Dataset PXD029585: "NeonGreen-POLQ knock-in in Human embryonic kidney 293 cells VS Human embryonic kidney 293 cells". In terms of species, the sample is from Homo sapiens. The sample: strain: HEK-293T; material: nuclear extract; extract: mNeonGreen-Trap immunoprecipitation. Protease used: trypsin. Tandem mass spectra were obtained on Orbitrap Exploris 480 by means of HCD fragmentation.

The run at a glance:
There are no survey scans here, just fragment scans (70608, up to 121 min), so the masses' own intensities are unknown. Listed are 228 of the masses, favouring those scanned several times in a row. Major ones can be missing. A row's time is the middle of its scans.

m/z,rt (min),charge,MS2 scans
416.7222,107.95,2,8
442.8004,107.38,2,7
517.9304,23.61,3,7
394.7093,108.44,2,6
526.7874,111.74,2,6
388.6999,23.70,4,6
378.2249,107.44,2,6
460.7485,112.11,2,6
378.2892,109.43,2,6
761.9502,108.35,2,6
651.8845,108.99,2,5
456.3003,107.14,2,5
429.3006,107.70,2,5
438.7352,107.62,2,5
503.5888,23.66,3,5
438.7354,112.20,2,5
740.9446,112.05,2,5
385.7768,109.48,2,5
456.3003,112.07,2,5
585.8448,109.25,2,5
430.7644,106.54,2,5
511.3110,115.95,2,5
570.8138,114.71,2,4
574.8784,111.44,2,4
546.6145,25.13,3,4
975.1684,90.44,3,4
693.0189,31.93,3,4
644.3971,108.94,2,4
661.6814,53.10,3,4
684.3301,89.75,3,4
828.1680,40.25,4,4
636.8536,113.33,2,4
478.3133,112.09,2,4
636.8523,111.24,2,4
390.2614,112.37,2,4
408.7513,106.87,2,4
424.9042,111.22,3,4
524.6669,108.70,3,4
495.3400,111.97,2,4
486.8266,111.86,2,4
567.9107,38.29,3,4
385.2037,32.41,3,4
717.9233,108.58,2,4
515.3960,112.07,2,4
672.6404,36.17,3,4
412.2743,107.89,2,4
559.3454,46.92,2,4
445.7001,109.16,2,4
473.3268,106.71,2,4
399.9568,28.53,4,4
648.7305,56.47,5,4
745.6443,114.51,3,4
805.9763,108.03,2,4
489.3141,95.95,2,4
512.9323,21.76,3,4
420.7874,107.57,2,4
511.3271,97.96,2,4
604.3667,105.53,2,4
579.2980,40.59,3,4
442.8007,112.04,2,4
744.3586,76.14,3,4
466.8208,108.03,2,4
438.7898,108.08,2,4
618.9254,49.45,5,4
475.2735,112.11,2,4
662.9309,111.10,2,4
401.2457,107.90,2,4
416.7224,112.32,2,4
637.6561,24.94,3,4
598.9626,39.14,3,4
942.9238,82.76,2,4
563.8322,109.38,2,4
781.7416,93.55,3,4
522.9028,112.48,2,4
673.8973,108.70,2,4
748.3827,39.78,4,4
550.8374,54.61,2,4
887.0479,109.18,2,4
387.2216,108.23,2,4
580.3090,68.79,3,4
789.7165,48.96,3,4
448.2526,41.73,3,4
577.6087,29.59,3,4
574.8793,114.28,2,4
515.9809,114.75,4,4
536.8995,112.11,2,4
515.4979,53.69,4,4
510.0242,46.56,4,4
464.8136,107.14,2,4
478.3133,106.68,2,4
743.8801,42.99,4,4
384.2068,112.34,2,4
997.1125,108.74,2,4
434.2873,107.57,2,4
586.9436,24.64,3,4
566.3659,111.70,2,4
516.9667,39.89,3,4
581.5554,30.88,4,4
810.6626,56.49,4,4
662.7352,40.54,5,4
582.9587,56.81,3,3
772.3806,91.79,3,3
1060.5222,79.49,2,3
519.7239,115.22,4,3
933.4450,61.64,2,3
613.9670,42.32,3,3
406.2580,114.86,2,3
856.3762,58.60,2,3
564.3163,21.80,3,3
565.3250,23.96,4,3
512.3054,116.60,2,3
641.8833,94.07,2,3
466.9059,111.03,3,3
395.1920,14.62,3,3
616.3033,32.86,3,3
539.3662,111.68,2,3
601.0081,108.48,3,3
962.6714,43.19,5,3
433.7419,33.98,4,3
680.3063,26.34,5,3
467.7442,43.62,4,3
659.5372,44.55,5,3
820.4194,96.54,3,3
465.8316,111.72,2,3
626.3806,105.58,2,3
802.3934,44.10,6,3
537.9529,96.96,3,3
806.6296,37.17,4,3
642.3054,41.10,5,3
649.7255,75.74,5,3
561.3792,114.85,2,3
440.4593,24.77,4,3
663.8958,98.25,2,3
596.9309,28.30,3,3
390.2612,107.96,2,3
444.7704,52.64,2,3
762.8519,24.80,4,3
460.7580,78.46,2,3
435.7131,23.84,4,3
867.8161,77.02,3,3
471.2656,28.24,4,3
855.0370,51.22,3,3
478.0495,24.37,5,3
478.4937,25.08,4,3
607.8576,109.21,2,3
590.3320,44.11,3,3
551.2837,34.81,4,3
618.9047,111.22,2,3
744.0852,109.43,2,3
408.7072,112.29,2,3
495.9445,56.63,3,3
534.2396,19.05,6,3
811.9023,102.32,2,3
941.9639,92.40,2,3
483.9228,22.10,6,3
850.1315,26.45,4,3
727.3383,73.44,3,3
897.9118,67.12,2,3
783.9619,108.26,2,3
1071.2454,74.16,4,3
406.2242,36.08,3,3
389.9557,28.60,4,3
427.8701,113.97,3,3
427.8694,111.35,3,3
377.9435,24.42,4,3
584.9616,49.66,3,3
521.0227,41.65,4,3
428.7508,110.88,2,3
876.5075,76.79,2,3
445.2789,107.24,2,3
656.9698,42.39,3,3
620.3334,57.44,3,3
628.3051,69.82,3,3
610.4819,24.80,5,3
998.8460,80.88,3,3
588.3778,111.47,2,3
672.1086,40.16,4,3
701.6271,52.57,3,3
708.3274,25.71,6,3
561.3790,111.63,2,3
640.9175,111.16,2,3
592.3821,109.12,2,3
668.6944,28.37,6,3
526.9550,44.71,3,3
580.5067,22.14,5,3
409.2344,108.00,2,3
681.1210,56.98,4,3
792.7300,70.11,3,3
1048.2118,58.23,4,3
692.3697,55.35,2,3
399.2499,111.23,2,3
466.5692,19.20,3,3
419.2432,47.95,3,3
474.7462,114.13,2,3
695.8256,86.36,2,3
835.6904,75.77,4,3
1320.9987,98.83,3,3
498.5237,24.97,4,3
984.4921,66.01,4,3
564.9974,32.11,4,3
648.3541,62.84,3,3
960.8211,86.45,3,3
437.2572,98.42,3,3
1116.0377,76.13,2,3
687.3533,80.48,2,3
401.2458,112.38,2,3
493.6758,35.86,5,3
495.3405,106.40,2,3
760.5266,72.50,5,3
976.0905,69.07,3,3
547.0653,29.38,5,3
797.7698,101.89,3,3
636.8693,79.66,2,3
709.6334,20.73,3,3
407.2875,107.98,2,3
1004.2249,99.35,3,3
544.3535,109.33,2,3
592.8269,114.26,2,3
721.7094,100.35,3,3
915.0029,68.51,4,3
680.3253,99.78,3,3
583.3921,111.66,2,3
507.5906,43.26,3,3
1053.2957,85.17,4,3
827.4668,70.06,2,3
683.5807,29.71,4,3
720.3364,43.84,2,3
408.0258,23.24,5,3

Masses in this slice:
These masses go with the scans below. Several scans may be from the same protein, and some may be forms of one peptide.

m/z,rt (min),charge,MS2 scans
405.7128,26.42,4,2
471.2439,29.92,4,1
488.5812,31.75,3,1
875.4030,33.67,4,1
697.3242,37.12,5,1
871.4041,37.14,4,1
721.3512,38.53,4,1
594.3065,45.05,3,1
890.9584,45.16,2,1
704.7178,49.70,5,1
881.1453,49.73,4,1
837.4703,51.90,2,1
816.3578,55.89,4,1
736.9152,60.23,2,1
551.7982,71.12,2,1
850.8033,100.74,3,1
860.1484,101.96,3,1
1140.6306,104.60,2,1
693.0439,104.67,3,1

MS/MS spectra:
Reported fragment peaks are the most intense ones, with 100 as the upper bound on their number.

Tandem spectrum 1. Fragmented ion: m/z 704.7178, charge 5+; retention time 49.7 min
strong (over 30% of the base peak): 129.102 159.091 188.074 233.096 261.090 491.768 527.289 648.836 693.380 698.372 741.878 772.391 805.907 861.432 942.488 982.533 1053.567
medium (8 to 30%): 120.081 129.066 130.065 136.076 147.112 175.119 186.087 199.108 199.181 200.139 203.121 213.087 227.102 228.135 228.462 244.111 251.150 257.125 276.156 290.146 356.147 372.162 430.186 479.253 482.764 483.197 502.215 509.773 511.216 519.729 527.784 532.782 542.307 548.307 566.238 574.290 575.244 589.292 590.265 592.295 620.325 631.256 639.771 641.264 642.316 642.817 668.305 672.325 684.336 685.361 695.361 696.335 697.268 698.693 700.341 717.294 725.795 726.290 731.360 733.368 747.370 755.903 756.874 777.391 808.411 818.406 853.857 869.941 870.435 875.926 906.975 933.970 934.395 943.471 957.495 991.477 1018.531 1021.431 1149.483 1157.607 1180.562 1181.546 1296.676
Annotated peaks:
y1 +K	147.112
y2 +E	276.156
y5 +GSK	548.307
y6 +H	685.361
y7 +S	772.391
y9 +PL	982.533
y9^2	491.768
y10 +A	1053.567
y10^2	527.289
y11^2 +W	620.325
y12 +G	1296.676
y12^2	648.836
y13^2 +W	741.878
y14^2 +A	777.391
y15^2 +G	805.907
y16^2 +Q	869.941
y18^2 +GA	933.970
y19^2 +D	991.477
b2 +ME	261.090
b12^2	641.264
y1-H2O	129.102
y9-H2O^2	482.764
y13-NH3^2	733.368
y16-NH3^2	861.432
a2	233.096
internal-GA	129.066
internal-QG	186.087
internal-EP-CO	199.108
internal-EP	227.102
internal-GAQ	257.125
internal-EPE	356.147
internal-WGW	430.186
immonium W	159.091
y16^2+i	870.435
Proposed sequence: MEPEEPHSEGASQEDGAQGAWGWAPLSHGSKEK
P(correct): 0.99
Other contenders: n/a
Protein: Transcriptional repressor RHIT (ZNF205, O95201)

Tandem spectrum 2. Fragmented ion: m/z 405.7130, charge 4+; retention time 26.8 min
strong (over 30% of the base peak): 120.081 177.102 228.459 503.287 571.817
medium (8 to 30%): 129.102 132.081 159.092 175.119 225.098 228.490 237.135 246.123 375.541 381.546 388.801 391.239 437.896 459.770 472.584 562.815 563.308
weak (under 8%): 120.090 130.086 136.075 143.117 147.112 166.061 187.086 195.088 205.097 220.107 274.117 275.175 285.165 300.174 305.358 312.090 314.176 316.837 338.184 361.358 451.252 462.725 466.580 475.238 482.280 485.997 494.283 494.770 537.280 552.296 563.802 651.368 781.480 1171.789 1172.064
Annotated peaks:
y1 +R	175.119
y4^2 +THR	285.165
y6 +LV	781.480
y6^2	391.239
y7^2 +H	459.770
y8^2 +S	503.287
y9^2 +H	571.817
y9^3	381.546
y11^3 +SW	472.584
b2 +GF	205.097
y3-NH3	451.252
y4-NH3	552.296
y5-NH3	651.368
y8-H2O^2	494.283
y8-NH3^2	494.770
y9-H2O^2	562.815
y9-NH3^2	563.308
b2-H2O	187.086
b3-H2O	274.117
a2	177.102
internal-HS	225.098
internal-SHL	338.184
internal-HSHL	475.238
immonium F	120.081
immonium W	159.092
Proposed sequence: GFSWHSHLVTHRR
P(correct): 0.99
Other contenders: n/a
Protein: Transcriptional repressor RHIT (ZNF205, O95201)

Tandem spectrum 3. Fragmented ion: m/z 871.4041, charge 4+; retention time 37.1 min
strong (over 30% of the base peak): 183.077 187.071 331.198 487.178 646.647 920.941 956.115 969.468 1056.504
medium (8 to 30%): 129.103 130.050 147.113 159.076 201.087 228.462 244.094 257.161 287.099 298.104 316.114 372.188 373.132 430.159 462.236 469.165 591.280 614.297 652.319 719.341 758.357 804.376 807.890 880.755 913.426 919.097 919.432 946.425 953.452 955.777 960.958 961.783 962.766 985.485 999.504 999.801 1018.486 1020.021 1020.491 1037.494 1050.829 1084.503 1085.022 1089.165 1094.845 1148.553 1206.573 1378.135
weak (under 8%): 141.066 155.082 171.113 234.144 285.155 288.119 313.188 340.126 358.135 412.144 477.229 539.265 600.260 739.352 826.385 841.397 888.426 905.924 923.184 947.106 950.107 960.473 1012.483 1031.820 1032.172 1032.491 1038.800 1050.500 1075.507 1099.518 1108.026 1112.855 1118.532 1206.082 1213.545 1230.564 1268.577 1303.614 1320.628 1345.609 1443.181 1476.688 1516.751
Annotated peaks:
y1 +K	147.113
y2 +S	234.144
y3 +P	331.198
y4 +M	462.236
y5 +E	591.280
y6 +Q	719.341
y8 +PH	953.452
y8^2	477.229
y11^2 +RGH	652.319
y13^2 +PD	758.357
y14^2 +V	807.890
y16^2 +PE	920.941
y16^3	614.297
y17^2 +P	969.468
y17^3	646.647
y19^2 +ET	1084.503
y20^2 +K	1148.553
y21^2 +D	1206.082
y21^3	804.376
y23^2 +TQ	1320.628
y23^3	880.755
y24^2 +D	1378.135
y24^3	919.097
y25^3 +Q	961.783
y27^3 +GI	1018.486
y28^3 +G	1037.494
y29^3 +G	1056.504
y30^3 +D	1094.845
y31^3 +A	1118.532
b1 +(ac)-S	130.050
b2 +A	201.087
b3 +D	316.114
b4 +G	373.132
b5 +G	430.159
b6 +G	487.178
b7 +I	600.260
y1-H2O	129.103
y3-H2O	313.188
y17-H2O^2	960.473
y17-NH3^2	960.958
y19-H2O^2	1075.507
b2-H2O	183.077
b3-H2O	298.104
b5-H2O	412.144
b6-H2O	469.165
a3	288.119
internal-AD-CO	159.076
internal-GI	171.113
internal-AD	187.071
internal-QD	244.094
internal-GGGI	285.155
internal-DGGG	287.099
internal-QDK	372.188
y24^3+i	919.432
y21^2+i	1206.573
Proposed sequence: (ac)-SADGGGIQDTQDKETPPEVPDRGHPHQEMPSK
P(correct): 0.99
Other contenders: n/a
Protein: Transcriptional repressor RHIT (ZNF205, O95201)

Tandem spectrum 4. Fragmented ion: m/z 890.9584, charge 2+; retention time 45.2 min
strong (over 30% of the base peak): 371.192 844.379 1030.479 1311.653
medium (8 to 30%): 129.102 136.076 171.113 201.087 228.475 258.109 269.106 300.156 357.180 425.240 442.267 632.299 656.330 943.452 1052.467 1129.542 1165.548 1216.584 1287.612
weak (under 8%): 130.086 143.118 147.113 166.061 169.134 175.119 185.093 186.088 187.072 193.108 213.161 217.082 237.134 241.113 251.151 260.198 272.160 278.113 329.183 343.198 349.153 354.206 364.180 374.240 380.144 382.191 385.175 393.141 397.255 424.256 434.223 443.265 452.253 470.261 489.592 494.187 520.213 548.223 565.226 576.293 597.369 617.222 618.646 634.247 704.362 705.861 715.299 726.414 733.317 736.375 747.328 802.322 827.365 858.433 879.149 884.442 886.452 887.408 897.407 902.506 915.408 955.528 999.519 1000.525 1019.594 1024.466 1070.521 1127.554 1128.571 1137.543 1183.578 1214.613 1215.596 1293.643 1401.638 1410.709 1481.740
Annotated peaks:
y1 +K	147.113
y2 +I	260.198
y3 +H	397.255
y5 +SL	597.369
y6 +E	726.414
y8 +TQ	955.528
y10 +GD	1127.554
y11 +S	1214.613
y12 +P	1311.653
y12^2	656.330
y13 +V	1410.709
y13^2	705.861
y14 +A	1481.740
b2 +LG	171.113
b3 +E	300.156
b4 +A	371.192
b5 +V	470.261
y1-H2O	129.102
y1-NH3	130.086
y12-H2O	1293.643
b5-H2O	452.253
a2	143.118
a3	272.160
a4	343.198
a5	442.267
internal-GEA	258.109
Proposed sequence: LGEAVPSGDTQESLHIK
P(correct): 0.99
Other contenders: n/a
Protein: Transcriptional repressor RHIT (ZNF205, O95201)
Another precursor seems to contribute: TDYNASVSVPDSSGPER, 2+, precursor 890.90. Ions: y1 175.119, b2 217.082, b3 380.144, b4 494.187, b5 565.226, y6 632.299, y7 747.328, y8 844.379, y9 943.452, y10 1030.479, y11 1129.542, y12 1216.584, y13 1287.612

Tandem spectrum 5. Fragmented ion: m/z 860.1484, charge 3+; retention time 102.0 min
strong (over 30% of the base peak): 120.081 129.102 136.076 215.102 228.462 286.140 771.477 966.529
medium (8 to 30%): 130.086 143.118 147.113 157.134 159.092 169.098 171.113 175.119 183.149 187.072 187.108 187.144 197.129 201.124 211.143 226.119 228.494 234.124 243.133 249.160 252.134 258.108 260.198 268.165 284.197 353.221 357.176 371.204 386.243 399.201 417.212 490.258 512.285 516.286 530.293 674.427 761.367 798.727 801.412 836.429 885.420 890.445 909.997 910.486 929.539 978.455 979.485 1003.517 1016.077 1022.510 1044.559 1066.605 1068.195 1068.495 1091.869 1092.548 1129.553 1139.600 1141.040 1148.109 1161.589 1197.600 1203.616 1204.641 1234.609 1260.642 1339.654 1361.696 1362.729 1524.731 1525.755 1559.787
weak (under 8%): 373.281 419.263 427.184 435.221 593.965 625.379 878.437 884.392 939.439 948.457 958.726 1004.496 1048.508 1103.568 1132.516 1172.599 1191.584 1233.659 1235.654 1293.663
Annotated peaks:
y1 +K	147.113
y2 +L	260.198
y3 +L	373.281
y3^2	187.144
y6 +PGF	674.427
y7 +P	771.477
y7^2	386.243
y9 +GT	929.539
y10 +D	1044.559
y17^2	909.997
y18^2 +L	966.529
y19^2 +V	1016.077
y20^2 +T	1066.605
y21^2 +Y	1148.109
b2 +LG	171.113
b3 +I	284.197
b21^2	1103.568
y1-H2O	129.102
y1-NH3	130.086
y21-NH3^2	1139.600
b5-H2O	530.293
a2	143.118
internal-PPG	252.134
internal-PPGF	399.201
internal-GIYT	435.221
internal-PPGFL	512.285
immonium F	120.081
immonium Y	136.076
Proposed sequence: LGIYTVLFERLTGADGTPPGFLLK
P(correct): 0.99
Other contenders: n/a
Protein: Mitochondrial 2-oxoglutarate/malate carrier protein (SLC25A11, Q02978)

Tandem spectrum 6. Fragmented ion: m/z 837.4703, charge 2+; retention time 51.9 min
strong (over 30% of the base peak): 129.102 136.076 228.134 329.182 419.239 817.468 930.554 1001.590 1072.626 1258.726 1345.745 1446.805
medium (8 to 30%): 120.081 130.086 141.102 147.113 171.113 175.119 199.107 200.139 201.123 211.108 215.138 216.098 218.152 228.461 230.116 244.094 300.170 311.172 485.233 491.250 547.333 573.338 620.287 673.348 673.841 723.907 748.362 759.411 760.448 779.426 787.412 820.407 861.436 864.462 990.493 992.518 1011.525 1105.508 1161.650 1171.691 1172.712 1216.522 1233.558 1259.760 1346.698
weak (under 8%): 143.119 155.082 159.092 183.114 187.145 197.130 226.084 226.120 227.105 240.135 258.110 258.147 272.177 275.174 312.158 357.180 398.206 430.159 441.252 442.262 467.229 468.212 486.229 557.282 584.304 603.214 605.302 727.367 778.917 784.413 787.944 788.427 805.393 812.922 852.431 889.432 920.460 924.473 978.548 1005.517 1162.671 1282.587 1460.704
Annotated peaks:
y1 +R	175.119
y3 +PF	419.239
y4 +K	547.333
y6 +NV	760.448
y7 +G	817.468
y8 +L	930.554
y9 +A	1001.590
y10 +A	1072.626
y11 +V	1171.691
y12 +S	1258.726
y13 +S	1345.745
y14 +T	1446.805
y14^2	723.907
y15^2 +Q	787.944
b2 +VQ	228.134
b3 +T	329.182
b7	673.348
y15-NH3^2	779.426
b2-NH3	211.108
b3-H2O	311.172
b3-NH3	312.158
b4-H2O	398.206
b5-H2O	485.233
b6-H2O	584.304
b8-NH3	727.367
a2	200.139
internal-VA-CO	143.119
internal-VA	171.113
internal-SVA-H2O	240.135
internal-SVA	258.147
immonium F	120.081
Proposed sequence: VQTSSVAALGNVKPFR
P(correct): 0.99
Other contenders: n/a
Protein: Transcriptional repressor RHIT (ZNF205, O95201)
Another precursor seems to contribute: LTNLQDELQESEQK, 2+, precursor 837.91. Ions: y1 147.113, b2 215.138, y2 275.174, y4 491.250, y5 620.287, y7 861.436, y9 1105.508, y10 1233.558

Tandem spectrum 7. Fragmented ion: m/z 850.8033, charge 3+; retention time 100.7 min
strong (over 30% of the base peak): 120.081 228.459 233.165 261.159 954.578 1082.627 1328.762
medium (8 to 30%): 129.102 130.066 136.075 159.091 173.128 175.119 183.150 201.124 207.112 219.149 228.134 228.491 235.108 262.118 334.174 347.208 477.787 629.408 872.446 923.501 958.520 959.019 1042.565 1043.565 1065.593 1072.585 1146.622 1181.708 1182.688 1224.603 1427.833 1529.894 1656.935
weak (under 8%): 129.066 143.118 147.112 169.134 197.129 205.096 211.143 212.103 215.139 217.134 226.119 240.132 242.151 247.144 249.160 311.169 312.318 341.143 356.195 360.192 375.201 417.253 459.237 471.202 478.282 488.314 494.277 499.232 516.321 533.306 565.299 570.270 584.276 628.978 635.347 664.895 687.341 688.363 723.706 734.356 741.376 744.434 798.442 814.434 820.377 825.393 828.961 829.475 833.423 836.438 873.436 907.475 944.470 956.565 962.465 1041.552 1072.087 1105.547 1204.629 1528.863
Annotated peaks:
y1 +R	175.119
y3 +KN	417.253
y4 +V	516.321
y5 +L	629.408
y6 +D	744.434
y8 +PL	954.578
y8^2	477.787
y9 +Q	1082.627
y10 +V	1181.708
y11 +F	1328.762
y11^2	664.895
y12 +V	1427.833
y13 +T	1528.863
y15 +GA	1656.935
y15^2	828.961
y18^2 +AGM	958.520
y20^2 +GL	1043.565
y21^2 +G	1072.087
b2 +FL	261.159
b6	635.347
y9-NH3	1065.593
y9-NH3^2	533.306
b12-H2O	1105.547
b13-H2O	1204.629
a2	233.165
internal-AG	129.066
internal-TV-CO	173.128
internal-PL-CO	183.150
internal-TV	201.124
internal-FG	205.096
internal-PL	211.143
internal-VF-CO	219.149
internal-QP	226.119
internal-VQ	228.134
internal-GLA	242.151
internal-VF	247.144
internal-FGG	262.118
internal-FVQ	375.201
immonium F	120.081
y18^2+i	959.019
y21^2+i	1072.585
Proposed sequence: FLFGGLAGMGATVFVQPLDLVKNR
P(correct): 0.99
Other contenders: n/a
Protein: Mitochondrial 2-oxoglutarate/malate carrier protein (SLC25A11, Q02978)

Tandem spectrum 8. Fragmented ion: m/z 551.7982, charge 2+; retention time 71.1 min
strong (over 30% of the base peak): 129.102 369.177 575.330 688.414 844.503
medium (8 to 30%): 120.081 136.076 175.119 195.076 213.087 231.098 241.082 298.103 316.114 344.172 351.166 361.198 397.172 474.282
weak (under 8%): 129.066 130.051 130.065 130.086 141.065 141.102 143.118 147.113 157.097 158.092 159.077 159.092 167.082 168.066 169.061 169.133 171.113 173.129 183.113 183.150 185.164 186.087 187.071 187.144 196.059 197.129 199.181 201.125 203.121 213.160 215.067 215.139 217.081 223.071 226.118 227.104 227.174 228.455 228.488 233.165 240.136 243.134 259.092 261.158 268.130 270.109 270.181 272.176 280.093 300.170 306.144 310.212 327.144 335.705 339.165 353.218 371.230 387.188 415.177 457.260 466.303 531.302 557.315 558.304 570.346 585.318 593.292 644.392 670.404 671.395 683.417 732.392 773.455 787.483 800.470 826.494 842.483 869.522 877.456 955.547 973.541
Annotated peaks:
y1 +R	175.119
y2 +W	361.198
y3 +L	474.282
y4 +T	575.330
y5 +L	688.414
y6 +V	787.483
y7 +G	844.503
y8 +E	973.541
b2 +EE	259.092
b3 +G	316.114
y1-NH3	158.092
y2-NH3	344.172
y3-NH3	457.260
y4-H2O	557.315
y4-NH3	558.304
y5-H2O	670.404
y5-H2O^2	335.705
y7-H2O	826.494
b2-H2O	241.082
b3-H2O	298.103
b4-H2O	397.172
a2	231.098
internal-GV-CO	129.102
internal-GV	157.097
internal-EG-CO	159.077
internal-EG-H2O	169.061
internal-VL-CO	185.164
internal-EG	187.071
internal-LT-CO	187.144
internal-LT-H2O	197.129
internal-VL	213.160
internal-LT	215.139
internal-GVL	270.181
internal-LW-CO	272.176
internal-LW	300.170
internal-GVLT	371.230
immonium W	159.092
Proposed sequence: EEGVLTLWR
P(correct): 0.99
Other contenders: n/a
Protein: Mitochondrial 2-oxoglutarate/malate carrier protein (SLC25A11, Q02978)

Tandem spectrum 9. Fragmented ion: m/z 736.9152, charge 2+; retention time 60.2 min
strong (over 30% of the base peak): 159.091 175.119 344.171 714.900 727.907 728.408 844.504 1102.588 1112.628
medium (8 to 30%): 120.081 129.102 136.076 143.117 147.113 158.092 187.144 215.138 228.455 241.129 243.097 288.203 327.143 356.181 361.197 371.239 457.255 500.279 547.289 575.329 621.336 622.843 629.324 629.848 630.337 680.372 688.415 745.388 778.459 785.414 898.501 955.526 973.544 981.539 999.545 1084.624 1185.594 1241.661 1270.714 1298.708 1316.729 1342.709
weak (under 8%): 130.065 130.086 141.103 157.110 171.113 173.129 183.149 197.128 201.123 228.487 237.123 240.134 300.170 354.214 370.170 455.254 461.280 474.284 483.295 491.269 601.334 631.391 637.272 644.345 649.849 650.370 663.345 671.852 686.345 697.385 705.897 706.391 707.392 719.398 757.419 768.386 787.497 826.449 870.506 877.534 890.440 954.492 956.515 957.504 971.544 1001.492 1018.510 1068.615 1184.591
Against scan 8, this peptide measures about 370.23 Da heavier. Shared peaks include that scan's y1, y2, y3, y4, y5, y7 and y8. Shifted by that mass: scan 8's b2 to 629.324 (b5 here), b3 to 686.345 (b6 here).
Annotated peaks:
y1 +R	175.119
y2 +W	361.197
y3 +L	474.284
y4 +T	575.329
y5 +L	688.415
y7 +GV	844.504
y8 +E	973.544
y9 +E	1102.588
y10^2 +R	629.848
y11^2 +T	680.372
b2 +IT	215.138
b3 +R	371.239
b4 +E	500.279
b5 +E	629.324
b6 +G	686.345
b7 +V	785.414
b8 +L	898.501
b9 +T	999.545
b10 +L	1112.628
b11 +W	1298.708
y1-NH3	158.092
y2-NH3	344.171
y3-NH3	457.255
y8-H2O	955.526
y8-NH3	956.515
y10-NH3	1241.661
y10-NH3^2	621.336
y11-NH3	1342.709
y11-NH3^2	671.852
b2-H2O	197.128
b3-NH3	354.214
b7-NH3	768.386
b9-H2O	981.539
b9-H2O^2	491.269
a2	187.144
a7	757.419
a8	870.506
a9	971.544
a11	1270.714
prec-H2O^2	727.907
internal-LW	300.170
immonium W	159.091
prec-H2O^2+i	728.408
Proposed sequence: ITREEGVLTLWR
P(correct): 0.99
Other contenders: n/a
Protein: Mitochondrial 2-oxoglutarate/malate carrier protein (SLC25A11, Q02978)

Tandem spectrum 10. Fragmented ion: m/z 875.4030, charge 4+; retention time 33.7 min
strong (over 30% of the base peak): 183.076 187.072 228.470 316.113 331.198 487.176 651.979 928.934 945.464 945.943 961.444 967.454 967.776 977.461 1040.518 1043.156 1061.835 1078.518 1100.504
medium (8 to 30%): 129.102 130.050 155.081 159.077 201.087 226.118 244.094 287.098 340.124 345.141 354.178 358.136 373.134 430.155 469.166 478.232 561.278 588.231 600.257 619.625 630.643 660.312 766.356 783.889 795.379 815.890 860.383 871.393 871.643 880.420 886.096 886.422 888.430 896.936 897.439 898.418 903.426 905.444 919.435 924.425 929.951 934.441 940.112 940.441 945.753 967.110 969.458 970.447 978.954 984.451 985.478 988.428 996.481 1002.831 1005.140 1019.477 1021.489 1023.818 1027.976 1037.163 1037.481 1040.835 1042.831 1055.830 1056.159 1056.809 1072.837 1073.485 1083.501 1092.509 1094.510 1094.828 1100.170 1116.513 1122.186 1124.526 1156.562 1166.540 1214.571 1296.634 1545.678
Compared with scan 3, the neutral mass is about 16.00 Da heavier. Shared peaks include that scan's b1, b2, b3, b4, b5, b6, b7 and y3. Shifted by that mass, divided by the ion's charge: scan 3's y4 to 478.232, y8 to 969.458, y11^2 to 660.312, y13^2 to 766.356, y14^2 to 815.890.
Annotated peaks:
y3 +PSK	331.198
y4 +M(ox)	478.232
y8	969.458
y11^2 +RGH	660.312
y13^2 +PD	766.356
y14^2 +V	815.890
y15^2 +E	880.420
y16^2 +P	928.934
y16^3	619.625
y17^2 +P	977.461
y17^3	651.979
y18^2 +T	1027.976
y19^2 +E	1092.509
y20^2 +K	1156.562
y23^3 +TQD	886.096
y24^3 +D	924.425
y25^3 +Q	967.110
y27^3 +GI	1023.818
y28^3 +G	1042.831
y29^3 +G	1061.835
y30^3 +D	1100.170
b1 +(ac)-S	130.050
b2 +A	201.087
b3 +D	316.113
b4 +G	373.134
b5 +G	430.155
b6 +G	487.176
b7 +I	600.257
b15	1545.678
b19^2	984.451
b29^3	1056.809
y1-H2O	129.102
y8-CH4SO	905.444
y14-CH4SO^2	783.889
y15-H2O^2	871.393
y16-CH4SO^2	896.936
y17-CH4SO^2	945.464
y18-NH3^2	1019.477
y19-H2O^2	1083.501
b2-H2O	183.076
b6-H2O	469.166
a4	345.141
internal-AD-CO	159.077
internal-AD	187.072
internal-QD	244.094
internal-DGGG	287.098
y16-CH4SO^2+i	897.439
y30^3+i	1100.504
Proposed sequence: (ac)-SADGGGIQDTQDKETPPEVPDRGHPHQEM(ox)PSK
P(correct): 0.99
Other contenders: n/a
Protein: Transcriptional repressor RHIT (ZNF205, O95201)

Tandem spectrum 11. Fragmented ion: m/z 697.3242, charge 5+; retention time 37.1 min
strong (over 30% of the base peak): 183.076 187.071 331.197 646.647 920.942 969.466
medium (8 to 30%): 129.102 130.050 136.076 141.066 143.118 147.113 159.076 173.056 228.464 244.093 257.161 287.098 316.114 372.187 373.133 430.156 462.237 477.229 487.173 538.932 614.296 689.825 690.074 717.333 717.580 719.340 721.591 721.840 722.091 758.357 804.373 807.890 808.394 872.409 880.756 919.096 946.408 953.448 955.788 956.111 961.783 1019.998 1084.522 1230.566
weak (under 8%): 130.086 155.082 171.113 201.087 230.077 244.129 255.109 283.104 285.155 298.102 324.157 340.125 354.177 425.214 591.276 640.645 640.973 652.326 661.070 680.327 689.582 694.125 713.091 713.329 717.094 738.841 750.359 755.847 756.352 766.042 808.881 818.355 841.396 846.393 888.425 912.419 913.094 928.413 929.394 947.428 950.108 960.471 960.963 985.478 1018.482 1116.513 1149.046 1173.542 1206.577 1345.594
Same neutral mass as scan 3, in a different charge state and at about the same time. The peaks in common include that scan's y17^2, y17^3, y19^2, y21^3, y23^3, y24^3, y25^3 and y27^3.
Annotated peaks:
y1 +K	147.113
y3 +PS	331.197
y4 +M	462.237
y5 +E	591.276
y6 +Q	719.340
y8 +PH	953.448
y8^2	477.229
y11^2 +RGH	652.326
y13^2 +PD	758.357
y14^2 +V	807.890
y14^3	538.932
y15^2 +E	872.409
y16^2 +P	920.942
y16^3	614.296
y17^2 +P	969.466
y17^3	646.647
y18^2 +T	1019.998
y18^3	680.327
y19^2 +E	1084.522
y20^3 +K	766.042
y21^3 +D	804.373
y23^3 +TQ	880.756
y24^3 +D	919.096
y25^3 +Q	961.783
y27^3 +GI	1018.482
b1 +(ac)-S	130.050
b2 +A	201.087
b3 +D	316.114
b4 +G	373.133
b5 +G	430.156
b6 +G	487.173
y1-H2O	129.102
y1-NH3	130.086
y16-NH3^2	912.419
y17-H2O^2	960.471
y17-NH3^2	960.963
b2-H2O	183.076
b3-H2O	298.102
internal-GI-CO	143.118
internal-AD-CO	159.076
internal-GI	171.113
internal-DG	173.056
internal-AD	187.071
internal-DGG	230.077
internal-QD	244.093
internal-DK	244.129
internal-GGGI	285.155
internal-DGGG	287.098
internal-PPE	324.157
internal-QDK	372.187
y14^2+i	808.394
Proposed sequence: (ac)-SADGGGIQDTQDKETPPEVPDRGHPHQEMPSK
P(correct): 0.99
Other contenders: n/a
Protein: Transcriptional repressor RHIT (ZNF205, O95201)

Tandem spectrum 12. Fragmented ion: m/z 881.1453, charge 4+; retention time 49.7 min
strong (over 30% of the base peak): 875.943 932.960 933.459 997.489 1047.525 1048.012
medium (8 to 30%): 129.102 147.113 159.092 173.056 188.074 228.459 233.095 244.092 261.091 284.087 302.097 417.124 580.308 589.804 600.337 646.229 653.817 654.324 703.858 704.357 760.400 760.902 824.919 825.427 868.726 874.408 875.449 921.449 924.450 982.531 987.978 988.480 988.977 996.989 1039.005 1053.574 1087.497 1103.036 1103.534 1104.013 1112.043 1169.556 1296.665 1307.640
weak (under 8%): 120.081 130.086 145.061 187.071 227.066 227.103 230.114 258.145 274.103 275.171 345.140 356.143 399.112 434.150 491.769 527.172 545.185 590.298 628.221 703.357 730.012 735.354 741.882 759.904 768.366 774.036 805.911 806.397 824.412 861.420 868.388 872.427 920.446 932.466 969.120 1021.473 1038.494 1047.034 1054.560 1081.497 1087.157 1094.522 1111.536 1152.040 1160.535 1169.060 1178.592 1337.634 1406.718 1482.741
Annotated peaks:
y1 +K	147.113
y9	982.531
y9^2	491.769
y10 +A	1053.574
y12 +GW	1296.665
y13 +W	1482.741
y13^2	741.882
y15^2 +GA	805.911
y31^3	1087.157
b2 +ME	261.091
y1-H2O	129.102
y1-NH3	130.086
y2-H2O	258.145
y16-NH3^2	861.420
y21-NH3^2	1111.536
a2	233.095
immonium W	159.092
y31^3+i	1087.497
y21-NH3^2+i	1112.043
Proposed sequence: MEPEEPHSEGASQEDGAQGAWGWAPLSHGSKEK isolated at M+2
P(correct): 0.60
Other contenders: n/a
Protein: Transcriptional repressor RHIT (ZNF205, O95201), if the peptide is right

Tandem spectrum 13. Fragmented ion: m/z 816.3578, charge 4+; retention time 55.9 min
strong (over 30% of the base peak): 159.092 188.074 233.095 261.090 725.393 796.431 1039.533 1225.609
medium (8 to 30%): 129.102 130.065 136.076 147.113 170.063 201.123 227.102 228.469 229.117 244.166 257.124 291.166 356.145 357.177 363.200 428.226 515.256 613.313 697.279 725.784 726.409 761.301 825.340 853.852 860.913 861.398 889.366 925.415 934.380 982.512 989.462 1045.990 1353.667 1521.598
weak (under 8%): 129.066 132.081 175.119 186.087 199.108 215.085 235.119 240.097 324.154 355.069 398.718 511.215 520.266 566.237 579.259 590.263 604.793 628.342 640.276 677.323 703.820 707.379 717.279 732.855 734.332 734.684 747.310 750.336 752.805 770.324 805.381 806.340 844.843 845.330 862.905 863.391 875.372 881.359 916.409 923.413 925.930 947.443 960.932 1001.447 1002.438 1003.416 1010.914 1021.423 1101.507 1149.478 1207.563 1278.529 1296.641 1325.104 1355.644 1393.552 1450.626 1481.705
Relative to scan 1, this peptide measures about 257.15 Da lighter. Shared peaks include that scan's b2 and y1. Shifted by that mass, divided by the ion's charge: scan 1's y9 to 725.393 (y7 here), y9^2 to 363.200 (y7^2 here), y10 to 796.431 (y8 here), y10^2 to 398.718 (y8^2 here), y12 to 1039.533 (y10 here).
Annotated peaks:
y1 +K	147.113
y3 +GS	291.166
y4 +H	428.226
y5 +S	515.256
y6 +L	628.342
y7 +P	725.393
y7^2	363.200
y8 +A	796.431
y8^2	398.718
y9 +W	982.512
y10 +G	1039.533
y10^2	520.266
y11 +W	1225.609
y11^2	613.313
y12 +A	1296.641
y13 +G	1353.667
y17^2	862.905
y29^3	1001.447
b2 +ME	261.090
y1-H2O	129.102
y7-H2O	707.379
y11-NH3^2	604.793
y14-NH3^2	732.855
b14-NH3^2	761.301
a2	233.095
internal-GA	129.066
internal-QG	186.087
internal-EP-CO	199.108
internal-LS	201.123
internal-EP	227.102
internal-PH	235.119
internal-GAQ	257.124
internal-EPE	356.145
immonium W	159.092
Proposed sequence: MEPEEPHSEGASQEDGAQGAWGWAPLSHGSK
P(correct): 0.99
Other contenders: n/a
Protein: Transcriptional repressor RHIT (ZNF205, O95201)

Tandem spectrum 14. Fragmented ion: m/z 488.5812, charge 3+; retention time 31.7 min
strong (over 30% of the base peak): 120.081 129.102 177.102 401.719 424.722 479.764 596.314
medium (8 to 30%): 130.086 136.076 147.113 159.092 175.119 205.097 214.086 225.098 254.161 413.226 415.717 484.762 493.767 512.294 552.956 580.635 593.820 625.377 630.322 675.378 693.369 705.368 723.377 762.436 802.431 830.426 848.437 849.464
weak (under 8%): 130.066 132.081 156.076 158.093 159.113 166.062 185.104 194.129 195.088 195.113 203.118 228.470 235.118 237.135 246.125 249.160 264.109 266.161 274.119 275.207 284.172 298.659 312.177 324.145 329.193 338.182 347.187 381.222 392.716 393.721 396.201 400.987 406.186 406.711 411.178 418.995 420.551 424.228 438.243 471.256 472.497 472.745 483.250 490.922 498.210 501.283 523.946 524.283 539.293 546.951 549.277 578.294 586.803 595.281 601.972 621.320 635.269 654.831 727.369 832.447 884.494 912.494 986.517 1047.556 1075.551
Relative to scan 2, the neutral mass is about 156.10 Da lighter. The peaks in common include scan 2's b2 and y1. Shifted by that mass, divided by the ion's charge: scan 2's y6 to 625.377 (y5 here), y9^2 to 493.767 (y8^2 here), y11^3 to 420.551 (y10^3 here).
Annotated peaks:
y1 +R	175.119
y2 +H	312.177
y3 +T	413.226
y4 +V	512.294
y5 +L	625.377
y6 +H	762.436
y7 +S	849.464
y8 +H	986.517
y8^2	493.767
y9^2 +W	586.803
y10^2 +S	630.322
y10^3	420.551
b2 +GF	205.097
y1-NH3	158.093
y3-NH3	396.201
y7-NH3	832.447
y8-H2O^2	484.762
y9-NH3^2	578.294
y10-H2O^2	621.320
b3-H2O	274.119
b7-H2O^2	411.178
a2	177.102
internal-SHL	338.182
internal-SWHS	498.210
immonium F	120.081
immonium W	159.092
Proposed sequence: GFSWHSHLVTHR
P(correct): 0.99
Other contenders: n/a
Protein: Transcriptional repressor RHIT (ZNF205, O95201)

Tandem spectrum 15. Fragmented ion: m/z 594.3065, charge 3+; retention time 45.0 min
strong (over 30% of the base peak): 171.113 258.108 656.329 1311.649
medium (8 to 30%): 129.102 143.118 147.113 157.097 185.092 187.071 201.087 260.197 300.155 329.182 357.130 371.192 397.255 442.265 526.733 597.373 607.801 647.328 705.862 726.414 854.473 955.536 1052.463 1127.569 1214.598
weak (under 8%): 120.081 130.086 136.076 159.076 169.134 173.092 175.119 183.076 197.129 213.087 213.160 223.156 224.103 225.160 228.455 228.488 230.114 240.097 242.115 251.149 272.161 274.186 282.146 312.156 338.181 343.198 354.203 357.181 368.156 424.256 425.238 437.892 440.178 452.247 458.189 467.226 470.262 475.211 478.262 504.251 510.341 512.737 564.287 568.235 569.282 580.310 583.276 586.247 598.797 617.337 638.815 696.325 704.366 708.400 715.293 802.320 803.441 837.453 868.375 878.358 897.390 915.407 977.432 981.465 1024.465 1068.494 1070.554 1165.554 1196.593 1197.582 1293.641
The same neutral mass as scan 4, at another charge and at about the same time. The peaks in common include that scan's y3, y5, y6, y10, y11, y12, y12^2 and y13^2.
Annotated peaks:
y1 +K	147.113
y2 +I	260.197
y3 +H	397.255
y4 +L	510.341
y5 +S	597.373
y6 +E	726.414
y7 +Q	854.473
y8^2 +T	478.262
y9 +D	1070.554
y10 +G	1127.569
y10^2	564.287
y11 +S	1214.598
y11^2	607.801
y12 +P	1311.649
y12^2	656.329
y13^2 +V	705.862
b2 +LG	171.113
b3 +E	300.155
b4 +A	371.192
b5 +V	470.262
y1-H2O	129.102
y1-NH3	130.086
y6-H2O	708.400
y7-NH3	837.453
y11-H2O	1196.593
y11-NH3	1197.582
y11-H2O^2	598.797
y12-H2O	1293.641
y12-H2O^2	647.328
b3-H2O	282.146
b5-H2O	452.247
a2	143.118
a3	272.161
a4	343.198
a5	442.265
internal-PS-CO	157.097
internal-GE-CO	159.076
internal-VP-CO	169.134
internal-EA-CO	173.092
internal-EA-H2O	183.076
internal-PS	185.092
internal-GE	187.071
internal-VP	197.129
internal-EA	201.087
internal-LH-CO	223.156
internal-PSG-H2O	224.103
internal-TQ	230.114
internal-QE-H2O	240.097
internal-PSG	242.115
internal-LH	251.149
internal-QE	258.108
internal-SLH	338.181
internal-PSGDT	458.189
internal-ESLH	467.226
internal-PSGDTQ	586.247
Proposed sequence: LGEAVPSGDTQESLHIK
P(correct): 0.99
Other contenders: n/a
Protein: Transcriptional repressor RHIT (ZNF205, O95201)

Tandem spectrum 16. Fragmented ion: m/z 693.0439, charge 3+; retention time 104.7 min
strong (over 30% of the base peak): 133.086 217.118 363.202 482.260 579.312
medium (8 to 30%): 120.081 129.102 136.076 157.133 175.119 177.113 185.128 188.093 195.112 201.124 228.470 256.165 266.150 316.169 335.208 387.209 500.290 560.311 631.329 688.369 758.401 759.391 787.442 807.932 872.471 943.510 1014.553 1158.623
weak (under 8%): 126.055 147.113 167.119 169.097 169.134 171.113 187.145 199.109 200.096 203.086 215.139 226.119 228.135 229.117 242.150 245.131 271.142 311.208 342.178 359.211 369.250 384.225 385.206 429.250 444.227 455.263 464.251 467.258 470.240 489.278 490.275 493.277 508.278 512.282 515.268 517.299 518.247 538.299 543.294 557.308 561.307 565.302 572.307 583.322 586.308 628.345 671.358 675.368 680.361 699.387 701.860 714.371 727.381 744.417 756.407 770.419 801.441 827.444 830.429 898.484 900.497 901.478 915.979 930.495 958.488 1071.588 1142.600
Annotated peaks:
y2 +PT	217.118
y4 +PA	385.206
y5 +P	482.260
y6 +P	579.312
y7 +T	680.361
b2 +AL	185.128
b3 +A	256.165
b4 +M	387.209
b5 +L	500.290
b6 +M	631.329
b7 +L	744.417
b8 +G	801.441
b9 +A	872.471
b10 +A	943.510
b11 +A	1014.553
b13 +AG	1142.600
y2-H2O	199.109
y5-H2O	464.251
y6-H2O	561.307
b2-H2O	167.119
a2	157.133
a4	359.211
internal-LGA	242.150
internal-PPA	266.150
internal-GAAA	271.142
internal-LAM	316.169
internal-PPPA	363.202
internal-LAML	429.250
Proposed sequence: ALAMLMLGAAAAGALATPPPAPT
P(correct): 0.99
Other contenders: n/a
Protein: Transcriptional repressor RHIT (ZNF205, O95201)

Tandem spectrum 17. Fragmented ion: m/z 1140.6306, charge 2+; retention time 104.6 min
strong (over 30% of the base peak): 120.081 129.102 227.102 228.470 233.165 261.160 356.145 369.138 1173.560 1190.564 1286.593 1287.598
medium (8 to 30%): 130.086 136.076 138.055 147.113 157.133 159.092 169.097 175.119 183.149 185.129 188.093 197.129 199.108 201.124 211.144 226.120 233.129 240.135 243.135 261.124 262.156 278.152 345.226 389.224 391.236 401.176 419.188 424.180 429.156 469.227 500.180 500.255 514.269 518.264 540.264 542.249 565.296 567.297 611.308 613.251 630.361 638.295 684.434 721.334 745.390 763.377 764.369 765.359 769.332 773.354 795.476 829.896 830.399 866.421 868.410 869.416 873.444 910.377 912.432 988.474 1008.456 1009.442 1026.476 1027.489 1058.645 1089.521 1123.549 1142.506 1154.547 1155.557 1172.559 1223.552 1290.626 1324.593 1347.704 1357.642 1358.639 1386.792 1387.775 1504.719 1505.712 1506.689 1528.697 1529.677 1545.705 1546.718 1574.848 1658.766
Compared with scan 7, the neutral mass is about 270.14 Da lighter. Recurring here: that scan's b2. Shifted by that mass: scan 7's y3 to 147.113 (y1 here), y8 to 684.434 (y6 here), y11 to 1058.645 (y9 here), y15 to 1386.792 (y13 here).
Annotated peaks:
y1 +K	147.113
y6	684.434
y9 +FVQ	1058.645
y13	1386.792
y15 +GM	1574.848
b2 +FL	261.160
b12	1123.549
y1-H2O	129.102
y1-NH3	130.086
y7-NH3	795.476
b8-H2O	745.390
a2	233.165
immonium F	120.081
Proposed sequence: FLFGGLAGMGATVFVQPLDLVK
P(correct): 0.90
Other contenders: n/a
Protein: Mitochondrial 2-oxoglutarate/malate carrier protein (SLC25A11, Q02978)

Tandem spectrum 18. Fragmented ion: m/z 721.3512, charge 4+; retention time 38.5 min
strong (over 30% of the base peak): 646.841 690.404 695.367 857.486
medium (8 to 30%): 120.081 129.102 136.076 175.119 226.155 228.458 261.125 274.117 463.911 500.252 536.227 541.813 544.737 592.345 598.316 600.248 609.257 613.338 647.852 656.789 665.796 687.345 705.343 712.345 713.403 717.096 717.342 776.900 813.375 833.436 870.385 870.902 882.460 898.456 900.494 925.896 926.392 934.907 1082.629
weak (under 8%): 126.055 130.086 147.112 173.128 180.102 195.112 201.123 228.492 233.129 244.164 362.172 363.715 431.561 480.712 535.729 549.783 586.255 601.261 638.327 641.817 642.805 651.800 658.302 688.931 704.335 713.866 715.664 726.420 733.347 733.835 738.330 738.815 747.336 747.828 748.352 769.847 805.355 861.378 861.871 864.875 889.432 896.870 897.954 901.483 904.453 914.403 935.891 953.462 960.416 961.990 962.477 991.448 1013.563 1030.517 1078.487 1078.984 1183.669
Annotated peaks:
y1 +R	175.119
y6	748.352
y7 +R	904.453
y9^2 +PP	549.783
y10^2 +P	598.316
y11^2 +P	646.841
y11^3	431.561
y12^2 +P	695.367
y12^3	463.911
y13^2 +Y	776.900
y14^2 +L	833.436
y15^2 +E	897.954
y16^2 +Q	961.990
y17^2 +H	1030.517
y17^3	687.345
y22^3	889.432
b8	960.416
b8^2	480.712
b9^2 +Q	544.737
b10^2 +E	609.257
b11^2 +L	665.796
b12^2 +Y	747.336
b18^3	712.345
y11-NH3^2	638.327
y16-NH3^2	953.462
b9-H2O^2	535.729
b9-NH3^2	536.227
b10-H2O^2	600.248
b11-H2O^2	656.789
b12-H2O^2	738.330
b12-NH3^2	738.815
prec-NH3^4	717.096
internal-PP	195.112
internal-YP-CO	233.129
internal-YP	261.125
immonium F	120.081
immonium Y	136.076
prec-NH3^4+i	717.342
y15^2+i	898.456
Proposed sequence: ESGFQHHHQELYPPPPPRPSYPER
P(correct): 0.99
Other contenders: n/a
Protein: Homeobox protein Hox-C4 (HOXC4, P09017)

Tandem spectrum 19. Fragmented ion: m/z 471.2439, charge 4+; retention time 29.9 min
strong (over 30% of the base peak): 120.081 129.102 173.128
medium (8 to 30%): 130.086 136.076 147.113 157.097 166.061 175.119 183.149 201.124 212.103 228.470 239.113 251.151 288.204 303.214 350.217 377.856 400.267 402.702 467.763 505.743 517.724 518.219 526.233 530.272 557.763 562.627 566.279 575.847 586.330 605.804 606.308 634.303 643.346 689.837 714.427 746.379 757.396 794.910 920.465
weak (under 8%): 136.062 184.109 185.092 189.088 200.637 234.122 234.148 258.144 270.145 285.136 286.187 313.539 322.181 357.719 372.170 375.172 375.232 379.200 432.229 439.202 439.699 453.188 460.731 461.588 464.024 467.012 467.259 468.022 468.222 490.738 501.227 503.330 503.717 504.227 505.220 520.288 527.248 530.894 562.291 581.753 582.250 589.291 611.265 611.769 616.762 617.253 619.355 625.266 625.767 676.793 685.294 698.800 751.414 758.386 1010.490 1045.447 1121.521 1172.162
Annotated peaks:
y1 +R	175.119
y2 +K	303.214
y3 +P	400.267
y3^2	200.637
y5 +GE	586.330
y6 +G	643.346
y6^2	322.181
y7 +N	757.396
y7^2	379.200
y8 +Y	920.465
y8^2	460.731
y10^2 +PN	566.279
y10^3	377.856
b2 +IH	251.151
b3 +V	350.217
b7	751.414
y2-NH3	286.187
y10-NH3^2	557.763
b5-H2O	520.288
b6-H2O	619.355
immonium Y	136.076
Proposed sequence: IHVSTVNPNYNGGEPKR
P(correct): 0.99
Other contenders: n/a
Protein: Homeobox protein Hox-C4 (HOXC4, P09017)

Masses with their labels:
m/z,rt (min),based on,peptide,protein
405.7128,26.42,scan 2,GFSWHSHLVTHRR,ZNF205
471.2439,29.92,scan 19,IHVSTVNPNYNGGEPKR,HOXC4
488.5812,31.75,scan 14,GFSWHSHLVTHR,ZNF205
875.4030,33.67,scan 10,(ac)-SADGGGIQDTQDKETPPEVPDRGHPHQEM(ox)PSK,ZNF205
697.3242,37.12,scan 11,(ac)-SADGGGIQDTQDKETPPEVPDRGHPHQEMPSK,ZNF205
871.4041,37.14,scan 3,(ac)-SADGGGIQDTQDKETPPEVPDRGHPHQEMPSK,ZNF205
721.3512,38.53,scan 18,ESGFQHHHQELYPPPPPRPSYPER,HOXC4
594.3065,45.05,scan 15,LGEAVPSGDTQESLHIK,ZNF205
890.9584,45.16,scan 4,LGEAVPSGDTQESLHIK,ZNF205
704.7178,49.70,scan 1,MEPEEPHSEGASQEDGAQGAWGWAPLSHGSKEK,ZNF205
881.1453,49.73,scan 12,MEPEEPHSEGASQEDGAQGAWGWAPLSHGSKEK isolated at M+2 (uncertain),"ZNF205, if the peptide is right"
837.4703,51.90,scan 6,VQTSSVAALGNVKPFR,ZNF205
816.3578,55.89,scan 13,MEPEEPHSEGASQEDGAQGAWGWAPLSHGSK,ZNF205
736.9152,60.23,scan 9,ITREEGVLTLWR,SLC25A11
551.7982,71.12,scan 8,EEGVLTLWR,SLC25A11
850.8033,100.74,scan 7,FLFGGLAGMGATVFVQPLDLVKNR,SLC25A11
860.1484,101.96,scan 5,LGIYTVLFERLTGADGTPPGFLLK,SLC25A11
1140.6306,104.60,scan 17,FLFGGLAGMGATVFVQPLDLVK,SLC25A11
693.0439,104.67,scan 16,ALAMLMLGAAAAGALATPPPAPT,ZNF205

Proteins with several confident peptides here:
- Scans 1, 2, 3, 4, 6, 10, 11, 13, 14, 15 and 16: 8 peptides of Transcriptional repressor RHIT (ZNF205, O95201). These scans cover residues 2-83, 207-222, 316-328 and 532-554 of its 554 residues. Scan 12 may belong here too.
- Scans 5, 7, 8, 9 and 17: 5 peptides of Mitochondrial 2-oxoglutarate/malate carrier protein (SLC25A11, Q02978). These scans cover residues 25-48, 99-122 and 171-182 of its 314 residues.
- Scans 18 and 19: 2 peptides of Homeobox protein Hox-C4 (HOXC4, P09017). These scans cover residues 42-65 and 142-158 of its 264 residues.